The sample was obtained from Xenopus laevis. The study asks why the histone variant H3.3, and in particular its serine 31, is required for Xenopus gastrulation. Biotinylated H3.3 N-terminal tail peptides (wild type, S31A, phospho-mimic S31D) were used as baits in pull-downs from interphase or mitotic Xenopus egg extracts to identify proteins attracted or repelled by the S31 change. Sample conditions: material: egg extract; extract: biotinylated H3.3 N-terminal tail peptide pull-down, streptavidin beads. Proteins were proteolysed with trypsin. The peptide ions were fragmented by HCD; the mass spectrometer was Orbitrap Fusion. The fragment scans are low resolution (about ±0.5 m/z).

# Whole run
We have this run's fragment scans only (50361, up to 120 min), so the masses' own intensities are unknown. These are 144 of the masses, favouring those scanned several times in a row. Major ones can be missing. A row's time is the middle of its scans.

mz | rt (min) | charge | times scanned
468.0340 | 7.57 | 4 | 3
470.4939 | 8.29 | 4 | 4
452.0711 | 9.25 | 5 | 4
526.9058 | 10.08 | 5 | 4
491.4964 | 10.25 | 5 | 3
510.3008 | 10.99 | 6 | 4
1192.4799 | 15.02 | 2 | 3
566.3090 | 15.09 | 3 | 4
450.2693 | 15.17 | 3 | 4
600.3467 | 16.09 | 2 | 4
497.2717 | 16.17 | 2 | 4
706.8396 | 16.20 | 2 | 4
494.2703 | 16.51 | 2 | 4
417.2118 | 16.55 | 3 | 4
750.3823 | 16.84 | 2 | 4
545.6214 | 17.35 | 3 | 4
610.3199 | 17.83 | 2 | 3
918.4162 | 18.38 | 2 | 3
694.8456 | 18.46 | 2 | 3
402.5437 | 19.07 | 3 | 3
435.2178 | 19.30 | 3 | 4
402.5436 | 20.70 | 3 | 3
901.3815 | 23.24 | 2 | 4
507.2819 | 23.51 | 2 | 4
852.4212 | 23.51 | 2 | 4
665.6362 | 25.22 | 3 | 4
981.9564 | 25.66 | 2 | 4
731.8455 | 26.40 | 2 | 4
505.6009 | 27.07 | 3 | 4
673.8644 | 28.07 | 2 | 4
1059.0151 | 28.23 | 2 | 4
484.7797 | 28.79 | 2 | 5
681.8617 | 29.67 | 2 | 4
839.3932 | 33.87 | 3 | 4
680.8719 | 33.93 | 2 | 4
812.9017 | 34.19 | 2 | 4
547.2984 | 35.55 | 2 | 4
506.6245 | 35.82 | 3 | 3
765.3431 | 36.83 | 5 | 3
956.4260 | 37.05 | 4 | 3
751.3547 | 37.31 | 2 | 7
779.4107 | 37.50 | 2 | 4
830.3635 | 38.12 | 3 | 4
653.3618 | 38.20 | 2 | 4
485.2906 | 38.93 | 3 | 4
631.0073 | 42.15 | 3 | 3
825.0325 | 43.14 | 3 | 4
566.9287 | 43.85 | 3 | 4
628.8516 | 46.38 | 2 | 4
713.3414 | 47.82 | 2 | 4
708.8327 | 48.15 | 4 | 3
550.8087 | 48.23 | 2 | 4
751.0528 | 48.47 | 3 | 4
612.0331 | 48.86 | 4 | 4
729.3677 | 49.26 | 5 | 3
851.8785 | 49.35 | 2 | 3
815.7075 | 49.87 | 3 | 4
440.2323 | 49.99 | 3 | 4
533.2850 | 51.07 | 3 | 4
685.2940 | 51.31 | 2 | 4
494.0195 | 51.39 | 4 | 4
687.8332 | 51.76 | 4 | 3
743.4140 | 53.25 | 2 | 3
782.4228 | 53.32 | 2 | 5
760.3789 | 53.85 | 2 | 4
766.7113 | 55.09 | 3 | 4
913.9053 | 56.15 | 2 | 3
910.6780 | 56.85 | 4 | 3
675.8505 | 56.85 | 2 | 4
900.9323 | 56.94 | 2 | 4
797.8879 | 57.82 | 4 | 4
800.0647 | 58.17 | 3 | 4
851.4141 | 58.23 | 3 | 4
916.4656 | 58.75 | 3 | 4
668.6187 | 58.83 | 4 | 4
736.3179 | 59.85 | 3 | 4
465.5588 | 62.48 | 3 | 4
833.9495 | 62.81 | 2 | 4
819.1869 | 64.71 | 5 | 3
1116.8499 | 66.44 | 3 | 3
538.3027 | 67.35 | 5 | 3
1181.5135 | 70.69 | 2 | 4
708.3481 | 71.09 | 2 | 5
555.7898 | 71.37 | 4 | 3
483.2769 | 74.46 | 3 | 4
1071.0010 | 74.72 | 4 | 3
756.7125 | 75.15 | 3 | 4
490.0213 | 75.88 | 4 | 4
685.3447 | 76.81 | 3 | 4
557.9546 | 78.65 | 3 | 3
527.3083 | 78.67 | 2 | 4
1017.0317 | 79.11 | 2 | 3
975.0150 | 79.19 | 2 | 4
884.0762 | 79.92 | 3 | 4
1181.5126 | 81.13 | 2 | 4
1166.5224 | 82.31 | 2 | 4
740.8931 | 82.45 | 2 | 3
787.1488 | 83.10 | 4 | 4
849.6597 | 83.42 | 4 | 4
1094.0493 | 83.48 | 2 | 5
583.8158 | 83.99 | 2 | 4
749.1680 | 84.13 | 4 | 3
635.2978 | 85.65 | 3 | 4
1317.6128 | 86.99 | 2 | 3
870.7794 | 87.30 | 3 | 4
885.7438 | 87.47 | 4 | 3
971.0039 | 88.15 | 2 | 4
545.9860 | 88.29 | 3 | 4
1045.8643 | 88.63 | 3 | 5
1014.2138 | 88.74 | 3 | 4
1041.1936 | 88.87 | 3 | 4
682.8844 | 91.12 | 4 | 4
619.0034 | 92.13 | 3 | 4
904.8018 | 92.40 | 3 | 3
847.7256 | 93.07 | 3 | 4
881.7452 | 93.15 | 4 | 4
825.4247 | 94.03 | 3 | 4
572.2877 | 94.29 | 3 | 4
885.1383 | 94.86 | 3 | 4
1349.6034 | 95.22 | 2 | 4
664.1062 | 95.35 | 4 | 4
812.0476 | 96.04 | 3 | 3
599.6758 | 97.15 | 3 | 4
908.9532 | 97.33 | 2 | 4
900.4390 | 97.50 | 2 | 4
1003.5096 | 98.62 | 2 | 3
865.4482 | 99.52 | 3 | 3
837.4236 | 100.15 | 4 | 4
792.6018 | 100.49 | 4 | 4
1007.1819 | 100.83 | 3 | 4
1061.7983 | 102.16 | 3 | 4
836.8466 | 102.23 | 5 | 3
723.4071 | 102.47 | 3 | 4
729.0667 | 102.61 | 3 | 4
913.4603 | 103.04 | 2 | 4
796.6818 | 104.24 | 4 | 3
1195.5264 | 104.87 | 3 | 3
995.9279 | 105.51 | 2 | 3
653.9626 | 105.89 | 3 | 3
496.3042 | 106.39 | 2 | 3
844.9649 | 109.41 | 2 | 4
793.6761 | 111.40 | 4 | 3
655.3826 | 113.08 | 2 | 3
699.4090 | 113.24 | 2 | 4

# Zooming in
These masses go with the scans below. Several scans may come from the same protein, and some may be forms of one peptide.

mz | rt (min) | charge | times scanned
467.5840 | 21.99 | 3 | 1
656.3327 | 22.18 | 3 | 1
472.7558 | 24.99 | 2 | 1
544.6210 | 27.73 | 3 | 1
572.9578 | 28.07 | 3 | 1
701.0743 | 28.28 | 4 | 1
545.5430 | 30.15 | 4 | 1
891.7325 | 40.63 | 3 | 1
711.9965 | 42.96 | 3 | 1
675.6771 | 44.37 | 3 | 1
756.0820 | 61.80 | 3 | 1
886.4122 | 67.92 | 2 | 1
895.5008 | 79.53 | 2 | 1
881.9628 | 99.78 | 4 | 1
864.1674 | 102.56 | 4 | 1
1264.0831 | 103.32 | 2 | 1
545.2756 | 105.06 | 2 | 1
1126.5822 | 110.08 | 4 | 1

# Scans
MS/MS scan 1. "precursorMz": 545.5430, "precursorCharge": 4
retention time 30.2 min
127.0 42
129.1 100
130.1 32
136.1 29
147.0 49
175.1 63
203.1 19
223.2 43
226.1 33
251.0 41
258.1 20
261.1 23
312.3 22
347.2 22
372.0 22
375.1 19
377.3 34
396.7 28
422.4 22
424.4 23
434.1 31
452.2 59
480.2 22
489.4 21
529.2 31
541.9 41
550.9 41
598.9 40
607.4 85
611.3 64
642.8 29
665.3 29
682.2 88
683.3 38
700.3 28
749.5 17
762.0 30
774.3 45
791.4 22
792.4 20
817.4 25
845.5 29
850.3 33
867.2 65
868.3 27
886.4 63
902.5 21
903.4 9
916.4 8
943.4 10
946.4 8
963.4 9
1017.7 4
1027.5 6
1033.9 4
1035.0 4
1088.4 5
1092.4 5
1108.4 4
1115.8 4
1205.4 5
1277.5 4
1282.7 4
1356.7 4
Fragment ions: 147.0 is y1, 377.3 is y3, 611.3 is y5, 682.2 is y6, 867.2 is y8, 251.0 is b2, 452.2 is b4, 774.3 is b7, 902.5 is b8, 550.9 is b10++, 607.4 is b11++, 749.5 is b14++, 129.1 is y1-H2O, 258.1 is y2-H2O, 665.3 is y6-NH3, 347.2 is b3-H2O, 943.4 is b18-H2O++, 223.2 is a2, 434.1 is b4-H2O or y8++, 683.3 is y6 13C, 868.3 is y8 13C, 903.4 is b8 13C
Interpretation: HINSPPQKPTLVGQASFTEK
Estimated probability: 0.99

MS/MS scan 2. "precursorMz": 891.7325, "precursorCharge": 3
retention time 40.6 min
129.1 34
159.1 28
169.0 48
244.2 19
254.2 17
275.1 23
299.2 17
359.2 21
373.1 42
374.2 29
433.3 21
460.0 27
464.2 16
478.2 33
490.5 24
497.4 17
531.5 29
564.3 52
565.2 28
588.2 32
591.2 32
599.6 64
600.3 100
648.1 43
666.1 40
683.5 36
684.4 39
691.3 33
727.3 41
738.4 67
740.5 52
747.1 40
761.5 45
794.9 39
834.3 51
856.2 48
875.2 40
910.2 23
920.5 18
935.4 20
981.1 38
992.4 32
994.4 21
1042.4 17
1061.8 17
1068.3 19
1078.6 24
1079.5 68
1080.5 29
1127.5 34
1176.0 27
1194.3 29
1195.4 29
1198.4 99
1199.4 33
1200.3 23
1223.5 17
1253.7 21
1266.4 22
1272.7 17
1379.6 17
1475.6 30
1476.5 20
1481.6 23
Fragment ions: 747.1 is y6, 834.3 is y7, 935.4 is y8, 992.4 is y9, 1079.5 is y10, 1194.3 is y11, 1475.6 is y14, 738.4 is y14++, 1042.4 is y19++, 373.1 is b4, 591.2 is b6, 433.3 is b8++, 490.5 is b9++, 564.3 is b10++, 1198.4 is b11, 599.6 is b11++, 648.1 is b12++, 683.5 is b13++, 740.5 is b14++, 920.5 is b18++, 129.1 is y1-H2O, 169.0 is b2-H2O, 159.1 is a2, 1080.5 is y10 13C, 1199.4 is b11 13C, 1476.5 is y14 13C
Interpretation: DAGEFAHHDFAPALDSGTSEEDRAK
Estimated probability: 0.99

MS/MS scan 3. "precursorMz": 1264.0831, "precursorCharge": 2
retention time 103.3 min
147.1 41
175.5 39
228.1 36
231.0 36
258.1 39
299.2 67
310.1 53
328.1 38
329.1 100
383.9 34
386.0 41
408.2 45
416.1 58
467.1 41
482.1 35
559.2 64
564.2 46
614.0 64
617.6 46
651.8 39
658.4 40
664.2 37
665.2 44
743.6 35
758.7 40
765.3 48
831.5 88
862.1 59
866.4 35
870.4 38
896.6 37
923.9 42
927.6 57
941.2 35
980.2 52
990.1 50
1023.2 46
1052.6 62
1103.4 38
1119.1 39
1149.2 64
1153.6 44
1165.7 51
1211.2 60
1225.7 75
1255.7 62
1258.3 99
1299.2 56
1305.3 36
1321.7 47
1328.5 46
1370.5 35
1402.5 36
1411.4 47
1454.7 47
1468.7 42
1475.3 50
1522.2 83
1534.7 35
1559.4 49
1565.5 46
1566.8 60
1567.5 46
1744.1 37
Fragment ions: 329.1 is y3, 416.1 is y4, 664.2 is y6, 765.3 is y7, 866.4 is y8, 1052.6 is y9, 1468.7 is y13, 1565.5 is y14, 299.2 is b3
Interpretation: LANLSMMSNPDDSVWTTTFSPGR
Estimated probability: 0.90

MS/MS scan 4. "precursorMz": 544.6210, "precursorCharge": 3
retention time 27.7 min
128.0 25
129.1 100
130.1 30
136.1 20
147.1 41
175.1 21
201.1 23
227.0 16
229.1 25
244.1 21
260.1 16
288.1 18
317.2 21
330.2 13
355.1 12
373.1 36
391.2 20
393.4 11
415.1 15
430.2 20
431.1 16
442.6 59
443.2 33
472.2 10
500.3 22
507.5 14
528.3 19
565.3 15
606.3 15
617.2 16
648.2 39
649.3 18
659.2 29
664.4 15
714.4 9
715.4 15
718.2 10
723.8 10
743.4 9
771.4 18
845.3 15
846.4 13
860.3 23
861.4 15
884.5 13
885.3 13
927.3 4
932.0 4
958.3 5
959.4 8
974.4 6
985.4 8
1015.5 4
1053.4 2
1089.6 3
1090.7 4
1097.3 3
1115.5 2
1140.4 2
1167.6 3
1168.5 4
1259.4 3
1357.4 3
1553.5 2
Fragment ions: 147.1 is y1, 260.1 is y2, 373.1 is y3, 617.2 is y5, 974.4 is y8, 1089.6 is y9, 659.2 is y11++, 723.8 is y12++, 430.2 is b4, 1015.5 is b9, 1259.4 is b11, 743.4 is b13++, 129.1 is y1-H2O, 355.1 is y3-H2O, 714.4 is y12-H2O++
Interpretation: DAKDLDKTQDEILK
Estimated probability: 0.99

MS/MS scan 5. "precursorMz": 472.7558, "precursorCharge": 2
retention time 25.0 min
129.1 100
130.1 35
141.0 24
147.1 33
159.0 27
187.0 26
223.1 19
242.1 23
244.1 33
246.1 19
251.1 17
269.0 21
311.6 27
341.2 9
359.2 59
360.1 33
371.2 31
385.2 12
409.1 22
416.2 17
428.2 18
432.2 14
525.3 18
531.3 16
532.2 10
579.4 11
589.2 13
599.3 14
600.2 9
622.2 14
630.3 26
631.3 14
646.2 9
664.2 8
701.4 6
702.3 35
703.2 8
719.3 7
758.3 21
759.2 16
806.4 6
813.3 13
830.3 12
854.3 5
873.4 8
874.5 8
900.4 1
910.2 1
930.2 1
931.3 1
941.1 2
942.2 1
Fragment ions: 147.1 is y1, 246.1 is y2, 359.2 is y3, 416.2 is y4, 531.3 is y5, 630.3 is y6, 701.4 is y7, 758.3 is y8, 873.4 is y9, 187.0 is b2, 244.1 is b3, 129.1 is y1-H2O, 341.2 is y3-H2O, 159.0 is a2, 631.3 is y6 13C
Interpretation: ADGAVDGIVK
Estimated probability: 0.99

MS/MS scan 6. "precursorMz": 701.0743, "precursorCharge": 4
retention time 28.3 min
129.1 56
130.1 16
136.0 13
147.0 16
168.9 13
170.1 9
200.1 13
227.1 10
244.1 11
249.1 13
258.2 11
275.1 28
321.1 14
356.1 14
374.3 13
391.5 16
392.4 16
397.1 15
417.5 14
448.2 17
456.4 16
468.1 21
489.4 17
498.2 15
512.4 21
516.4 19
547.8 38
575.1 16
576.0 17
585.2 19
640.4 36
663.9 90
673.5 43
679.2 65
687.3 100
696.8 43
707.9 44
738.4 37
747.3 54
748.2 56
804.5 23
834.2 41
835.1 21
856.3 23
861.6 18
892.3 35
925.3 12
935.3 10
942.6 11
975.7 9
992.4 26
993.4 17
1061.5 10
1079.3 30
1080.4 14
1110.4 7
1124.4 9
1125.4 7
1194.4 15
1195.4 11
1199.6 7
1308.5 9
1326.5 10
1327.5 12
Against scan 2, the neutral mass is about 128.09 Da heavier. Shared peaks include scan 2's y6, y7, y8, y9, y10, y11 and y14++. Shifted by that mass, divided by the ion's charge: that scan's b11 to 1326.5 (b12 here), b11++ to 663.9 (b12++ here), b14++ to 804.5 (b15++ here).
Fragment ions: 147.0 is y1, 747.3 is y6, 834.2 is y7, 935.3 is y8, 468.1 is y8++, 992.4 is y9, 1079.3 is y10, 1194.4 is y11, 738.4 is y14++, 516.4 is y15+++, 244.1 is b2, 856.3 is b8, 1326.5 is b12, 663.9 is b12++, 748.2 is b14++, 804.5 is b15++, 575.1 is b16+++, 129.1 is y1-H2O, 200.1 is y2-H2O, 356.1 is y3-H2O, 1061.5 is y10-H2O, 227.1 is b2-NH3, 1308.5 is b12-H2O, 374.3 is y3 or y6++, 696.8 is precursor-H2O++++, 835.1 is y7 13C, 1080.4 is y10 13C, 1195.4 is y11 13C
Interpretation: KDAGEFAHHDFAPALDSGTSEEDRAK
Estimated probability: 0.99

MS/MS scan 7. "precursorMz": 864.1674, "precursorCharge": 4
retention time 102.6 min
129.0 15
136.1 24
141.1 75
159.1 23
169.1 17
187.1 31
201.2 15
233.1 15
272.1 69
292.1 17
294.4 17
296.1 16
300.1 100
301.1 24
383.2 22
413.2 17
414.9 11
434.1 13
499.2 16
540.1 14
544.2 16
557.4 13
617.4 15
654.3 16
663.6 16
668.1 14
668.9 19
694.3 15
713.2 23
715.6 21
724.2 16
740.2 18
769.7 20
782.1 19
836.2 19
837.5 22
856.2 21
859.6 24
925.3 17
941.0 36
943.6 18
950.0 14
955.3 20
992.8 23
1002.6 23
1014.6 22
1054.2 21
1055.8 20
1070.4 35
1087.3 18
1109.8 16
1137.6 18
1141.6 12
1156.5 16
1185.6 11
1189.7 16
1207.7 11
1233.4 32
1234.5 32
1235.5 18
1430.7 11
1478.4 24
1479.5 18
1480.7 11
Fragment ions: 383.2 is y3, 713.2 is y6, 941.0 is y8, 1070.4 is y9, 1233.4 is y10, 1478.4 is y12, 1014.6 is y25+++, 300.1 is b2, 413.2 is b3, 129.0 is y1-H2O, 272.1 is a2, 617.4 is y10++ or b5, 859.6 is precursor-H2O++++, 136.1 is immonium Y, 159.1 is immonium W, 1479.5 is y12 13C
Interpretation: LWLFGYDEQRQPLTVENMYEDISQDHVK
Estimated probability: 0.90

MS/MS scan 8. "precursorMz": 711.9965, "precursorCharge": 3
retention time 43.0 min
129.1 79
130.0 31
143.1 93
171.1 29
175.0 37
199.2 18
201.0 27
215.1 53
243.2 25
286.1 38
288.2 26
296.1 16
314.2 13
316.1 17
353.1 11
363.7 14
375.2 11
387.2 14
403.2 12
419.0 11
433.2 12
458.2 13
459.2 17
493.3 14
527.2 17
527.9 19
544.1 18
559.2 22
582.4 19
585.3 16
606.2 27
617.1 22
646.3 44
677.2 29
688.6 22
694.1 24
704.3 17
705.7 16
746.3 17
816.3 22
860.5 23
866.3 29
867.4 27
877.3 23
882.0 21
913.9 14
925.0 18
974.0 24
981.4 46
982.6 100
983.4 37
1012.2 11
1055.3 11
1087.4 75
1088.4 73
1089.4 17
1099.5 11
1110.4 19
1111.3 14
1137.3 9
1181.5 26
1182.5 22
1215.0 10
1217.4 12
Fragment ions: 175.0 is y1, 375.2 is y3, 746.3 is y6, 1087.4 is y9, 677.2 is y11++, 925.0 is y15++, 982.6 is y16++, 171.1 is b2, 286.1 is b3, 143.1 is a2, 617.1 is y5 or y15+++, 816.3 is y13++ or b14++
Interpretation: AVDMSYDHKPEDELELSR
Estimated probability: 0.99

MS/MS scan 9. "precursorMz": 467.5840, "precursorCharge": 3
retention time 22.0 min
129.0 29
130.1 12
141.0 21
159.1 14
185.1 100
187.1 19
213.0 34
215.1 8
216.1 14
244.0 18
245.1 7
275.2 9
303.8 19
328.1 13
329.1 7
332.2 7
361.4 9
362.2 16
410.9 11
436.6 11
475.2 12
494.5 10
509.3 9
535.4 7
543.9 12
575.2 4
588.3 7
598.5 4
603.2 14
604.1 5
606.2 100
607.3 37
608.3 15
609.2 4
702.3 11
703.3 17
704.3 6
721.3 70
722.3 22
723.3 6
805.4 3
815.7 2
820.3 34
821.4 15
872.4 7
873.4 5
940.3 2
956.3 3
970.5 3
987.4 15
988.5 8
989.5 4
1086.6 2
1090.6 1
Relative to scan 5, this peptide measures about 456.23 Da heavier. Shared peaks include that scan's b2 and b3. Moved by the same mass: scan 5's y1 to 603.2 (y5 here), y2 to 702.3 (y6 here), y4 to 872.4 (y8 here), y5 to 987.4 (y9 here), y6 to 1086.6 (y10 here).
Fragment ions: 475.2 is y4, 603.2 is y5, 702.3 is y6, 872.4 is y8, 436.6 is y8++, 987.4 is y9, 494.5 is y9++, 1086.6 is y10, 543.9 is y10++, 187.1 is b2, 244.0 is b3, 129.0 is y1-H2O, 970.5 is y9-NH3, 159.1 is a2, 216.1 is a3, 604.1 is y5 13C, 988.5 is y9 13C
Interpretation: ADGAVDGIVKAQEK
Estimated probability: 0.99

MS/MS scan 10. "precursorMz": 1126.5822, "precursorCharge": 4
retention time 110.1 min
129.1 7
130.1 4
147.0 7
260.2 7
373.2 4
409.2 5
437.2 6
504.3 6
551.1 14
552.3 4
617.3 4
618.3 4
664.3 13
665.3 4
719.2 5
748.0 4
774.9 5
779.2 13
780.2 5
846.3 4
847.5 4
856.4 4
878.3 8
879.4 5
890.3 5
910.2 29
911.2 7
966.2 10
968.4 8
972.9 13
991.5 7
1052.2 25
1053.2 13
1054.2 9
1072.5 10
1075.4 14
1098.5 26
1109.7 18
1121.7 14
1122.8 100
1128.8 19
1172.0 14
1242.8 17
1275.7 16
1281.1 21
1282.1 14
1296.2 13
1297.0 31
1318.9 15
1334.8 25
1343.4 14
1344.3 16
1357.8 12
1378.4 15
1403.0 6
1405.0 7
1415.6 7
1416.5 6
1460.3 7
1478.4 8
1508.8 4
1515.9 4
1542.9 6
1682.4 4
Fragment ions: -
Interpretation: no peptide assigned

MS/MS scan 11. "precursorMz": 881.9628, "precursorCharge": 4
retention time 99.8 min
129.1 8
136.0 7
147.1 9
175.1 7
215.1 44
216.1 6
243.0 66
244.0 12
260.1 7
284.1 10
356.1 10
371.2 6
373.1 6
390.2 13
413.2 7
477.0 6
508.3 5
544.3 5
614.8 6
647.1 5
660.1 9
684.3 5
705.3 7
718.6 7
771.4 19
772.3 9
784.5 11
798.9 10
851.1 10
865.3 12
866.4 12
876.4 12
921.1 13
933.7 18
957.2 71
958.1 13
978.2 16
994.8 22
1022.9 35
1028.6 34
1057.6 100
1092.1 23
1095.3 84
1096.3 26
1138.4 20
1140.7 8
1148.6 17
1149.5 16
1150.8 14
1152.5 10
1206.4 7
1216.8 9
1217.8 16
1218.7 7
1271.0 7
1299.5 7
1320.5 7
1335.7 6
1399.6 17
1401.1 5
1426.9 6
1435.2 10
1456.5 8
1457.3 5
Fragment ions: 147.1 is y1, 260.1 is y2, 373.1 is y3, 771.4 is y14++, 921.1 is y17++, 978.2 is y18++, 1092.1 is y20++, 1399.6 is y25++, 1435.2 is y26++, 957.2 is y26+++, 994.8 is y27+++, 1057.6 is y29+++, 1095.3 is y30+++, 243.0 is b2, 356.1 is b3, 544.3 is b5, 129.1 is y1-H2O, 215.1 is a2, 136.0 is immonium Y
Interpretation: IEISTIASNYHLEVNPSDAGNSDRVVIQELLK
Estimated probability: 0.99

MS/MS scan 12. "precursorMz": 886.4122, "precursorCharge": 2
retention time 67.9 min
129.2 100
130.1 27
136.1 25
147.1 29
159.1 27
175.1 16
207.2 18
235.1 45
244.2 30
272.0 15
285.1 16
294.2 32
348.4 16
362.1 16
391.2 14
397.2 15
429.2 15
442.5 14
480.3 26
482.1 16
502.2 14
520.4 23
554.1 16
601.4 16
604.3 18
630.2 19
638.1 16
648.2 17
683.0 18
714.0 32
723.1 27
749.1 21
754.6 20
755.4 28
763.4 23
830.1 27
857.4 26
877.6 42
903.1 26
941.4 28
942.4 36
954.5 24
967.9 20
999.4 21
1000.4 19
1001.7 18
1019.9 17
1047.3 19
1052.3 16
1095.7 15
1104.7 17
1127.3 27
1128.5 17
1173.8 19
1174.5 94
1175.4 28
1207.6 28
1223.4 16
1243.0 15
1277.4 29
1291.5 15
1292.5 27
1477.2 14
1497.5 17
Fragment ions: 147.1 is y1, 294.2 is y2, 480.3 is y3, 941.4 is y7, 1207.6 is y9, 604.3 is y9++, 235.1 is b2, 1291.5 is b11, 129.2 is y1-H2O, 207.2 is a2, 136.1 is immonium Y, 159.1 is immonium W
Interpretation: AYLESHEAFNEWFK at M+1
Estimated probability: 0.99

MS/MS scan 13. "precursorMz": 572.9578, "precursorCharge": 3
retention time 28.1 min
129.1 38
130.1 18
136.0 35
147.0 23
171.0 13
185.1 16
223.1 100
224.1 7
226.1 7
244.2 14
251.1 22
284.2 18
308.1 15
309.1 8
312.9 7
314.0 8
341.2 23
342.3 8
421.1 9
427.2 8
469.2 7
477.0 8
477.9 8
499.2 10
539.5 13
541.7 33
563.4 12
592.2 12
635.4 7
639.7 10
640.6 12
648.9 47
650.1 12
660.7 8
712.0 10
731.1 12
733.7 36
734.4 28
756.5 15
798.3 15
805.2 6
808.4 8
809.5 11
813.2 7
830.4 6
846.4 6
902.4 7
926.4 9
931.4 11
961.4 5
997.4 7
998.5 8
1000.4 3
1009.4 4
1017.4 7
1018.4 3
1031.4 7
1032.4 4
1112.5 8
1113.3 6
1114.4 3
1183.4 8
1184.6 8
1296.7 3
Fragment ions: 147.0 is y1, 284.2 is y2, 469.2 is y4, 798.3 is y7, 926.4 is y8, 997.4 is y9, 499.2 is y9++, 1112.5 is y10, 1183.4 is y11, 592.2 is y11++, 1296.7 is y12, 648.9 is y12++, 733.7 is y14++, 251.1 is b2, 308.1 is b3, 421.1 is b4, 129.1 is y1-H2O, 902.4 is b9-NH3, 223.1 is a2, 136.0 is immonium Y, 1113.3 is y10 13C
Interpretation: SYGILADAKDDVGQHK
Estimated probability: 0.98

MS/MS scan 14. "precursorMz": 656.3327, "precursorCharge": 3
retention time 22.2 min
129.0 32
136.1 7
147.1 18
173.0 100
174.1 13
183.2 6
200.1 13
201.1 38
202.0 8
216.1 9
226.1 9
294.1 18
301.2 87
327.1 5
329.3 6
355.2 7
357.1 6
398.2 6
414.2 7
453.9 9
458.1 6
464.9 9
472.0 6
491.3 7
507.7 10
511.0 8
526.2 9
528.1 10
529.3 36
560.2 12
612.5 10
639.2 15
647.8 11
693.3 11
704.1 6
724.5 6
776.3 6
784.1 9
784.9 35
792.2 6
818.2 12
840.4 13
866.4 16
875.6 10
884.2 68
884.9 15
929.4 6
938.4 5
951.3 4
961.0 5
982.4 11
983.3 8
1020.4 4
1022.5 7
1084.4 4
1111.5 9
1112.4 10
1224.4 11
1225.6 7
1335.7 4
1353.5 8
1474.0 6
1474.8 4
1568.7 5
Fragment ions: 147.1 is y1, 294.1 is y2, 693.3 is y5, 398.2 is y6++, 982.4 is y8, 1111.5 is y9, 1224.4 is y10, 612.5 is y10++, 784.9 is y13++, 884.2 is y15++, 201.1 is b2, 129.0 is y1-H2O, 776.3 is y6-H2O, 1335.7 is y11-NH3, 183.2 is b2-H2O, 173.0 is a2, 983.3 is y8 13C, 1225.6 is y10 13C
Interpretation: TVAQSQQLETSTQRDFK
Estimated probability: 0.99

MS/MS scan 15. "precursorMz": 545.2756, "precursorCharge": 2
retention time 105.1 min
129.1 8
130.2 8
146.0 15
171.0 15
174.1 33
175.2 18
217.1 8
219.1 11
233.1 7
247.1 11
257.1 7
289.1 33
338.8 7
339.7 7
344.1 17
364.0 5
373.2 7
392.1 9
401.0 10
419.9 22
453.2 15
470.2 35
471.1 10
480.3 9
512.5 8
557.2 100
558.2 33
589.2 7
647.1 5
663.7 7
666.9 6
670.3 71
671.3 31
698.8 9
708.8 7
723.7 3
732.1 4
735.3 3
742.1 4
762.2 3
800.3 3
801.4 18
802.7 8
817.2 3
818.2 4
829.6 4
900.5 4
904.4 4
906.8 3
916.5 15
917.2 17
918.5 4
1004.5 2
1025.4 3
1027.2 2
Fragment ions: 373.2 is y3, 470.2 is y4, 557.2 is y5, 670.3 is y6, 801.4 is y7, 916.5 is y8, 174.1 is b1, 289.1 is b2, 419.9 is b3, 257.1 is y2-NH3, 453.2 is y4-NH3, 146.0 is a1, 392.1 is a3, 471.1 is y4 13C, 558.2 is y5 13C, 671.3 is y6 13C
Interpretation: [Acetyl]-MDMLSPVVR
Estimated probability: 0.99

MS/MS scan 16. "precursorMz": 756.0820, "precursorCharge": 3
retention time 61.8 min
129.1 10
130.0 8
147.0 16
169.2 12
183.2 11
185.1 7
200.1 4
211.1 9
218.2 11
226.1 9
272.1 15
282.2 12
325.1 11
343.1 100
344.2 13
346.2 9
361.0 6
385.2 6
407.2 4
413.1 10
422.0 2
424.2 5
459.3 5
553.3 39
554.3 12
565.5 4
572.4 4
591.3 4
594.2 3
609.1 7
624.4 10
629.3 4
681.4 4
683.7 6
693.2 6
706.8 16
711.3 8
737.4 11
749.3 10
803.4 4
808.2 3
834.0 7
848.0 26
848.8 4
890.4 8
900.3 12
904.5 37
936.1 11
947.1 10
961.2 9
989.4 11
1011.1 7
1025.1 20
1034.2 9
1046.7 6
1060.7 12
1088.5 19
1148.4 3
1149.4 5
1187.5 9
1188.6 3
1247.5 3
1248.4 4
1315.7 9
Fragment ions: 147.0 is y1, 218.2 is y2, 346.2 is y4, 459.3 is y5, 572.4 is y6, 594.2 is y11++, 272.1 is b2, 185.1 is b3++, 681.4 is b7, 413.1 is b12+++, 848.0 is b16++, 904.5 is b17++, 961.2 is b18++, 1025.1 is b20++, 1060.7 is b21++, 200.1 is y2-H2O, 1046.7 is y21-H2O++, 890.4 is b9-H2O, 129.1 is a1 or y1-H2O
Interpretation: RDPGSAPNLGDRVPYVIIGAAK
Estimated probability: 0.99

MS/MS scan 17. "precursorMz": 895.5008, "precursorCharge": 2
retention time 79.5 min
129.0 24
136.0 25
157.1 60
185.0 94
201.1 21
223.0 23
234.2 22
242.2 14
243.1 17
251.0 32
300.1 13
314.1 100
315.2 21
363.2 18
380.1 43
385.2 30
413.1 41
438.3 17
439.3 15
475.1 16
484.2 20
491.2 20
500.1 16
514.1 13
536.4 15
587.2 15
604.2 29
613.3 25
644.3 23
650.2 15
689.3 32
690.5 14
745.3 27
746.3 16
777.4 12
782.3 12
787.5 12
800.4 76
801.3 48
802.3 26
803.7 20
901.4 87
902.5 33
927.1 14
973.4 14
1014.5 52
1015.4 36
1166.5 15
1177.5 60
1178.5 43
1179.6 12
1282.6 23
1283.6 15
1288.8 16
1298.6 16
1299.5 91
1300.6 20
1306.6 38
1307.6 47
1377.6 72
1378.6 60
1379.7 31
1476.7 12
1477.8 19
Fragment ions: 234.2 is y2, 363.2 is y3, 491.2 is y4, 604.2 is y5, 800.4 is y7, 901.4 is y8, 1014.5 is y9, 1177.5 is y10, 1306.6 is y11, 1377.6 is y12, 689.3 is y12++, 1476.7 is y13, 185.0 is b2, 314.1 is b3, 413.1 is b4, 484.2 is b5, 613.3 is b6, 1299.5 is b12, 129.0 is y1-H2O, 587.2 is y5-NH3, 782.3 is y7-H2O, 157.1 is a2, 385.2 is a4, 136.0 is immonium Y, 801.3 is y7 13C, 902.5 is y8 13C, 1015.4 is y9 13C, 1178.5 is y10 13C, 1300.6 is b12 13C, 1378.6 is y12 13C
Interpretation: ALEVAEYLTPVLKESK
Estimated probability: 0.99

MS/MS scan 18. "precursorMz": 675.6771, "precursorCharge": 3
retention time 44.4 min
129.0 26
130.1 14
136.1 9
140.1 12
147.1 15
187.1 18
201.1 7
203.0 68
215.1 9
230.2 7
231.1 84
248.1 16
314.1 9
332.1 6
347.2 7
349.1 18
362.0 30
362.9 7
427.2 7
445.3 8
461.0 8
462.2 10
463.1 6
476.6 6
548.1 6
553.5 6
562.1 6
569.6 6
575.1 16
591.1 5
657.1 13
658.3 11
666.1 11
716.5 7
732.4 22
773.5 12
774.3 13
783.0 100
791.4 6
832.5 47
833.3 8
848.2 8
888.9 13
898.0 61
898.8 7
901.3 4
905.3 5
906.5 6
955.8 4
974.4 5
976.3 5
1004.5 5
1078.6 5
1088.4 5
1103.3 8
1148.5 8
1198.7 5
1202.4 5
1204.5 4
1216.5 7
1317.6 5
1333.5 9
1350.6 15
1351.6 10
Fragment ions: 147.1 is y1, 248.1 is y2, 349.1 is y3, 462.2 is y4, 1148.5 is y10, 575.1 is y10++, 1350.6 is y12, 732.4 is y13++, 783.0 is y14++, 832.5 is y15++, 898.0 is y16++, 231.1 is b2, 362.0 is b3, 461.0 is b4, 562.1 is b5, 1333.5 is b12, 129.0 is y1-H2O, 230.2 is y2-H2O, 332.1 is y3-NH3, 888.9 is y16-H2O++, 773.5 is b14-H2O++, 203.0 is a2, 362.9 is b3 13C, 1351.6 is y12 13C
Interpretation: TEMVTISDATQRTEITTK
Estimated probability: 0.99

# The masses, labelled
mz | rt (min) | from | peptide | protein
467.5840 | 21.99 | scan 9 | ADGAVDGIVKAQEK | FERM domain-containing protein (A0A974CWR7)
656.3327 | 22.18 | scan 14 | TVAQSQQLETSTQRDFK | rfc3.L
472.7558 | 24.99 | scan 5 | ADGAVDGIVK | FERM domain-containing protein (A0A974CWR7)
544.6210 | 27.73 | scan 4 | DAKDLDKTQDEILK | FERM domain-containing protein (A0A974CWR7)
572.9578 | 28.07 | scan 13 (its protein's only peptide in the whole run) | SYGILADAKDDVGQHK | api5-a (rests on one peptide)
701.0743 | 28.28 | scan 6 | KDAGEFAHHDFAPALDSGTSEEDRAK | nup107.S
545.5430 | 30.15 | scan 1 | HINSPPQKPTLVGQASFTEK | nup107.S
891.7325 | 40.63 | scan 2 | DAGEFAHHDFAPALDSGTSEEDRAK | nup107.S
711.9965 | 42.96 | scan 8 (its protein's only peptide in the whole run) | AVDMSYDHKPEDELELSR | ppm1g.S (rests on one peptide)
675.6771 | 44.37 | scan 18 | TEMVTISDATQRTEITTK | FERM domain-containing protein (A0A974CWR7)
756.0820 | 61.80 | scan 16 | RDPGSAPNLGDRVPYVIIGAAK | pold1.L
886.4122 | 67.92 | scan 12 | AYLESHEAFNEWFK at M+1 | nup107.S
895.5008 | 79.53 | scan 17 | ALEVAEYLTPVLKESK | atg3.L
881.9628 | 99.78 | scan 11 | IEISTIASNYHLEVNPSDAGNSDRVVIQELLK | rfc3.L
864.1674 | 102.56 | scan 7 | LWLFGYDEQRQPLTVENMYEDISQDHVK | atg3.L
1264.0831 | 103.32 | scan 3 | LANLSMMSNPDDSVWTTTFSPGR | nup107.S
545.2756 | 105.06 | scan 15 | [Acetyl]-MDMLSPVVR | nup107.S
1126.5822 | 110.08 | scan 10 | unknown | -

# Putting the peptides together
- Scans 1, 2, 3, 6, 12 and 15: 6 peptides of Nuclear pore complex protein (nup107.S, A0A8J0UTW4). These scans cover residues 92-100, 179-201, 728-753 and 834-867 of its 1007 residues.
- Scans 4, 5, 9 and 18: 4 peptides of FERM domain-containing protein (XELAEV_18026974mg, A0A974CWR7). These scans cover residues 561-574, 595-608 and 835-852 of its 966 residues.
- Scans 7 and 17: 2 peptides of Ubiquitin-like-conjugating enzyme ATG3 (atg3.L, A0A8J1M8M3). These scans cover residues 12-27 and 214-241 of its 313 residues.
- Scans 11 and 14: 2 peptides of Replication factor C subunit 3 (rfc3.L, Q4QQP4). These scans cover residues 82-130 of its 356 residues.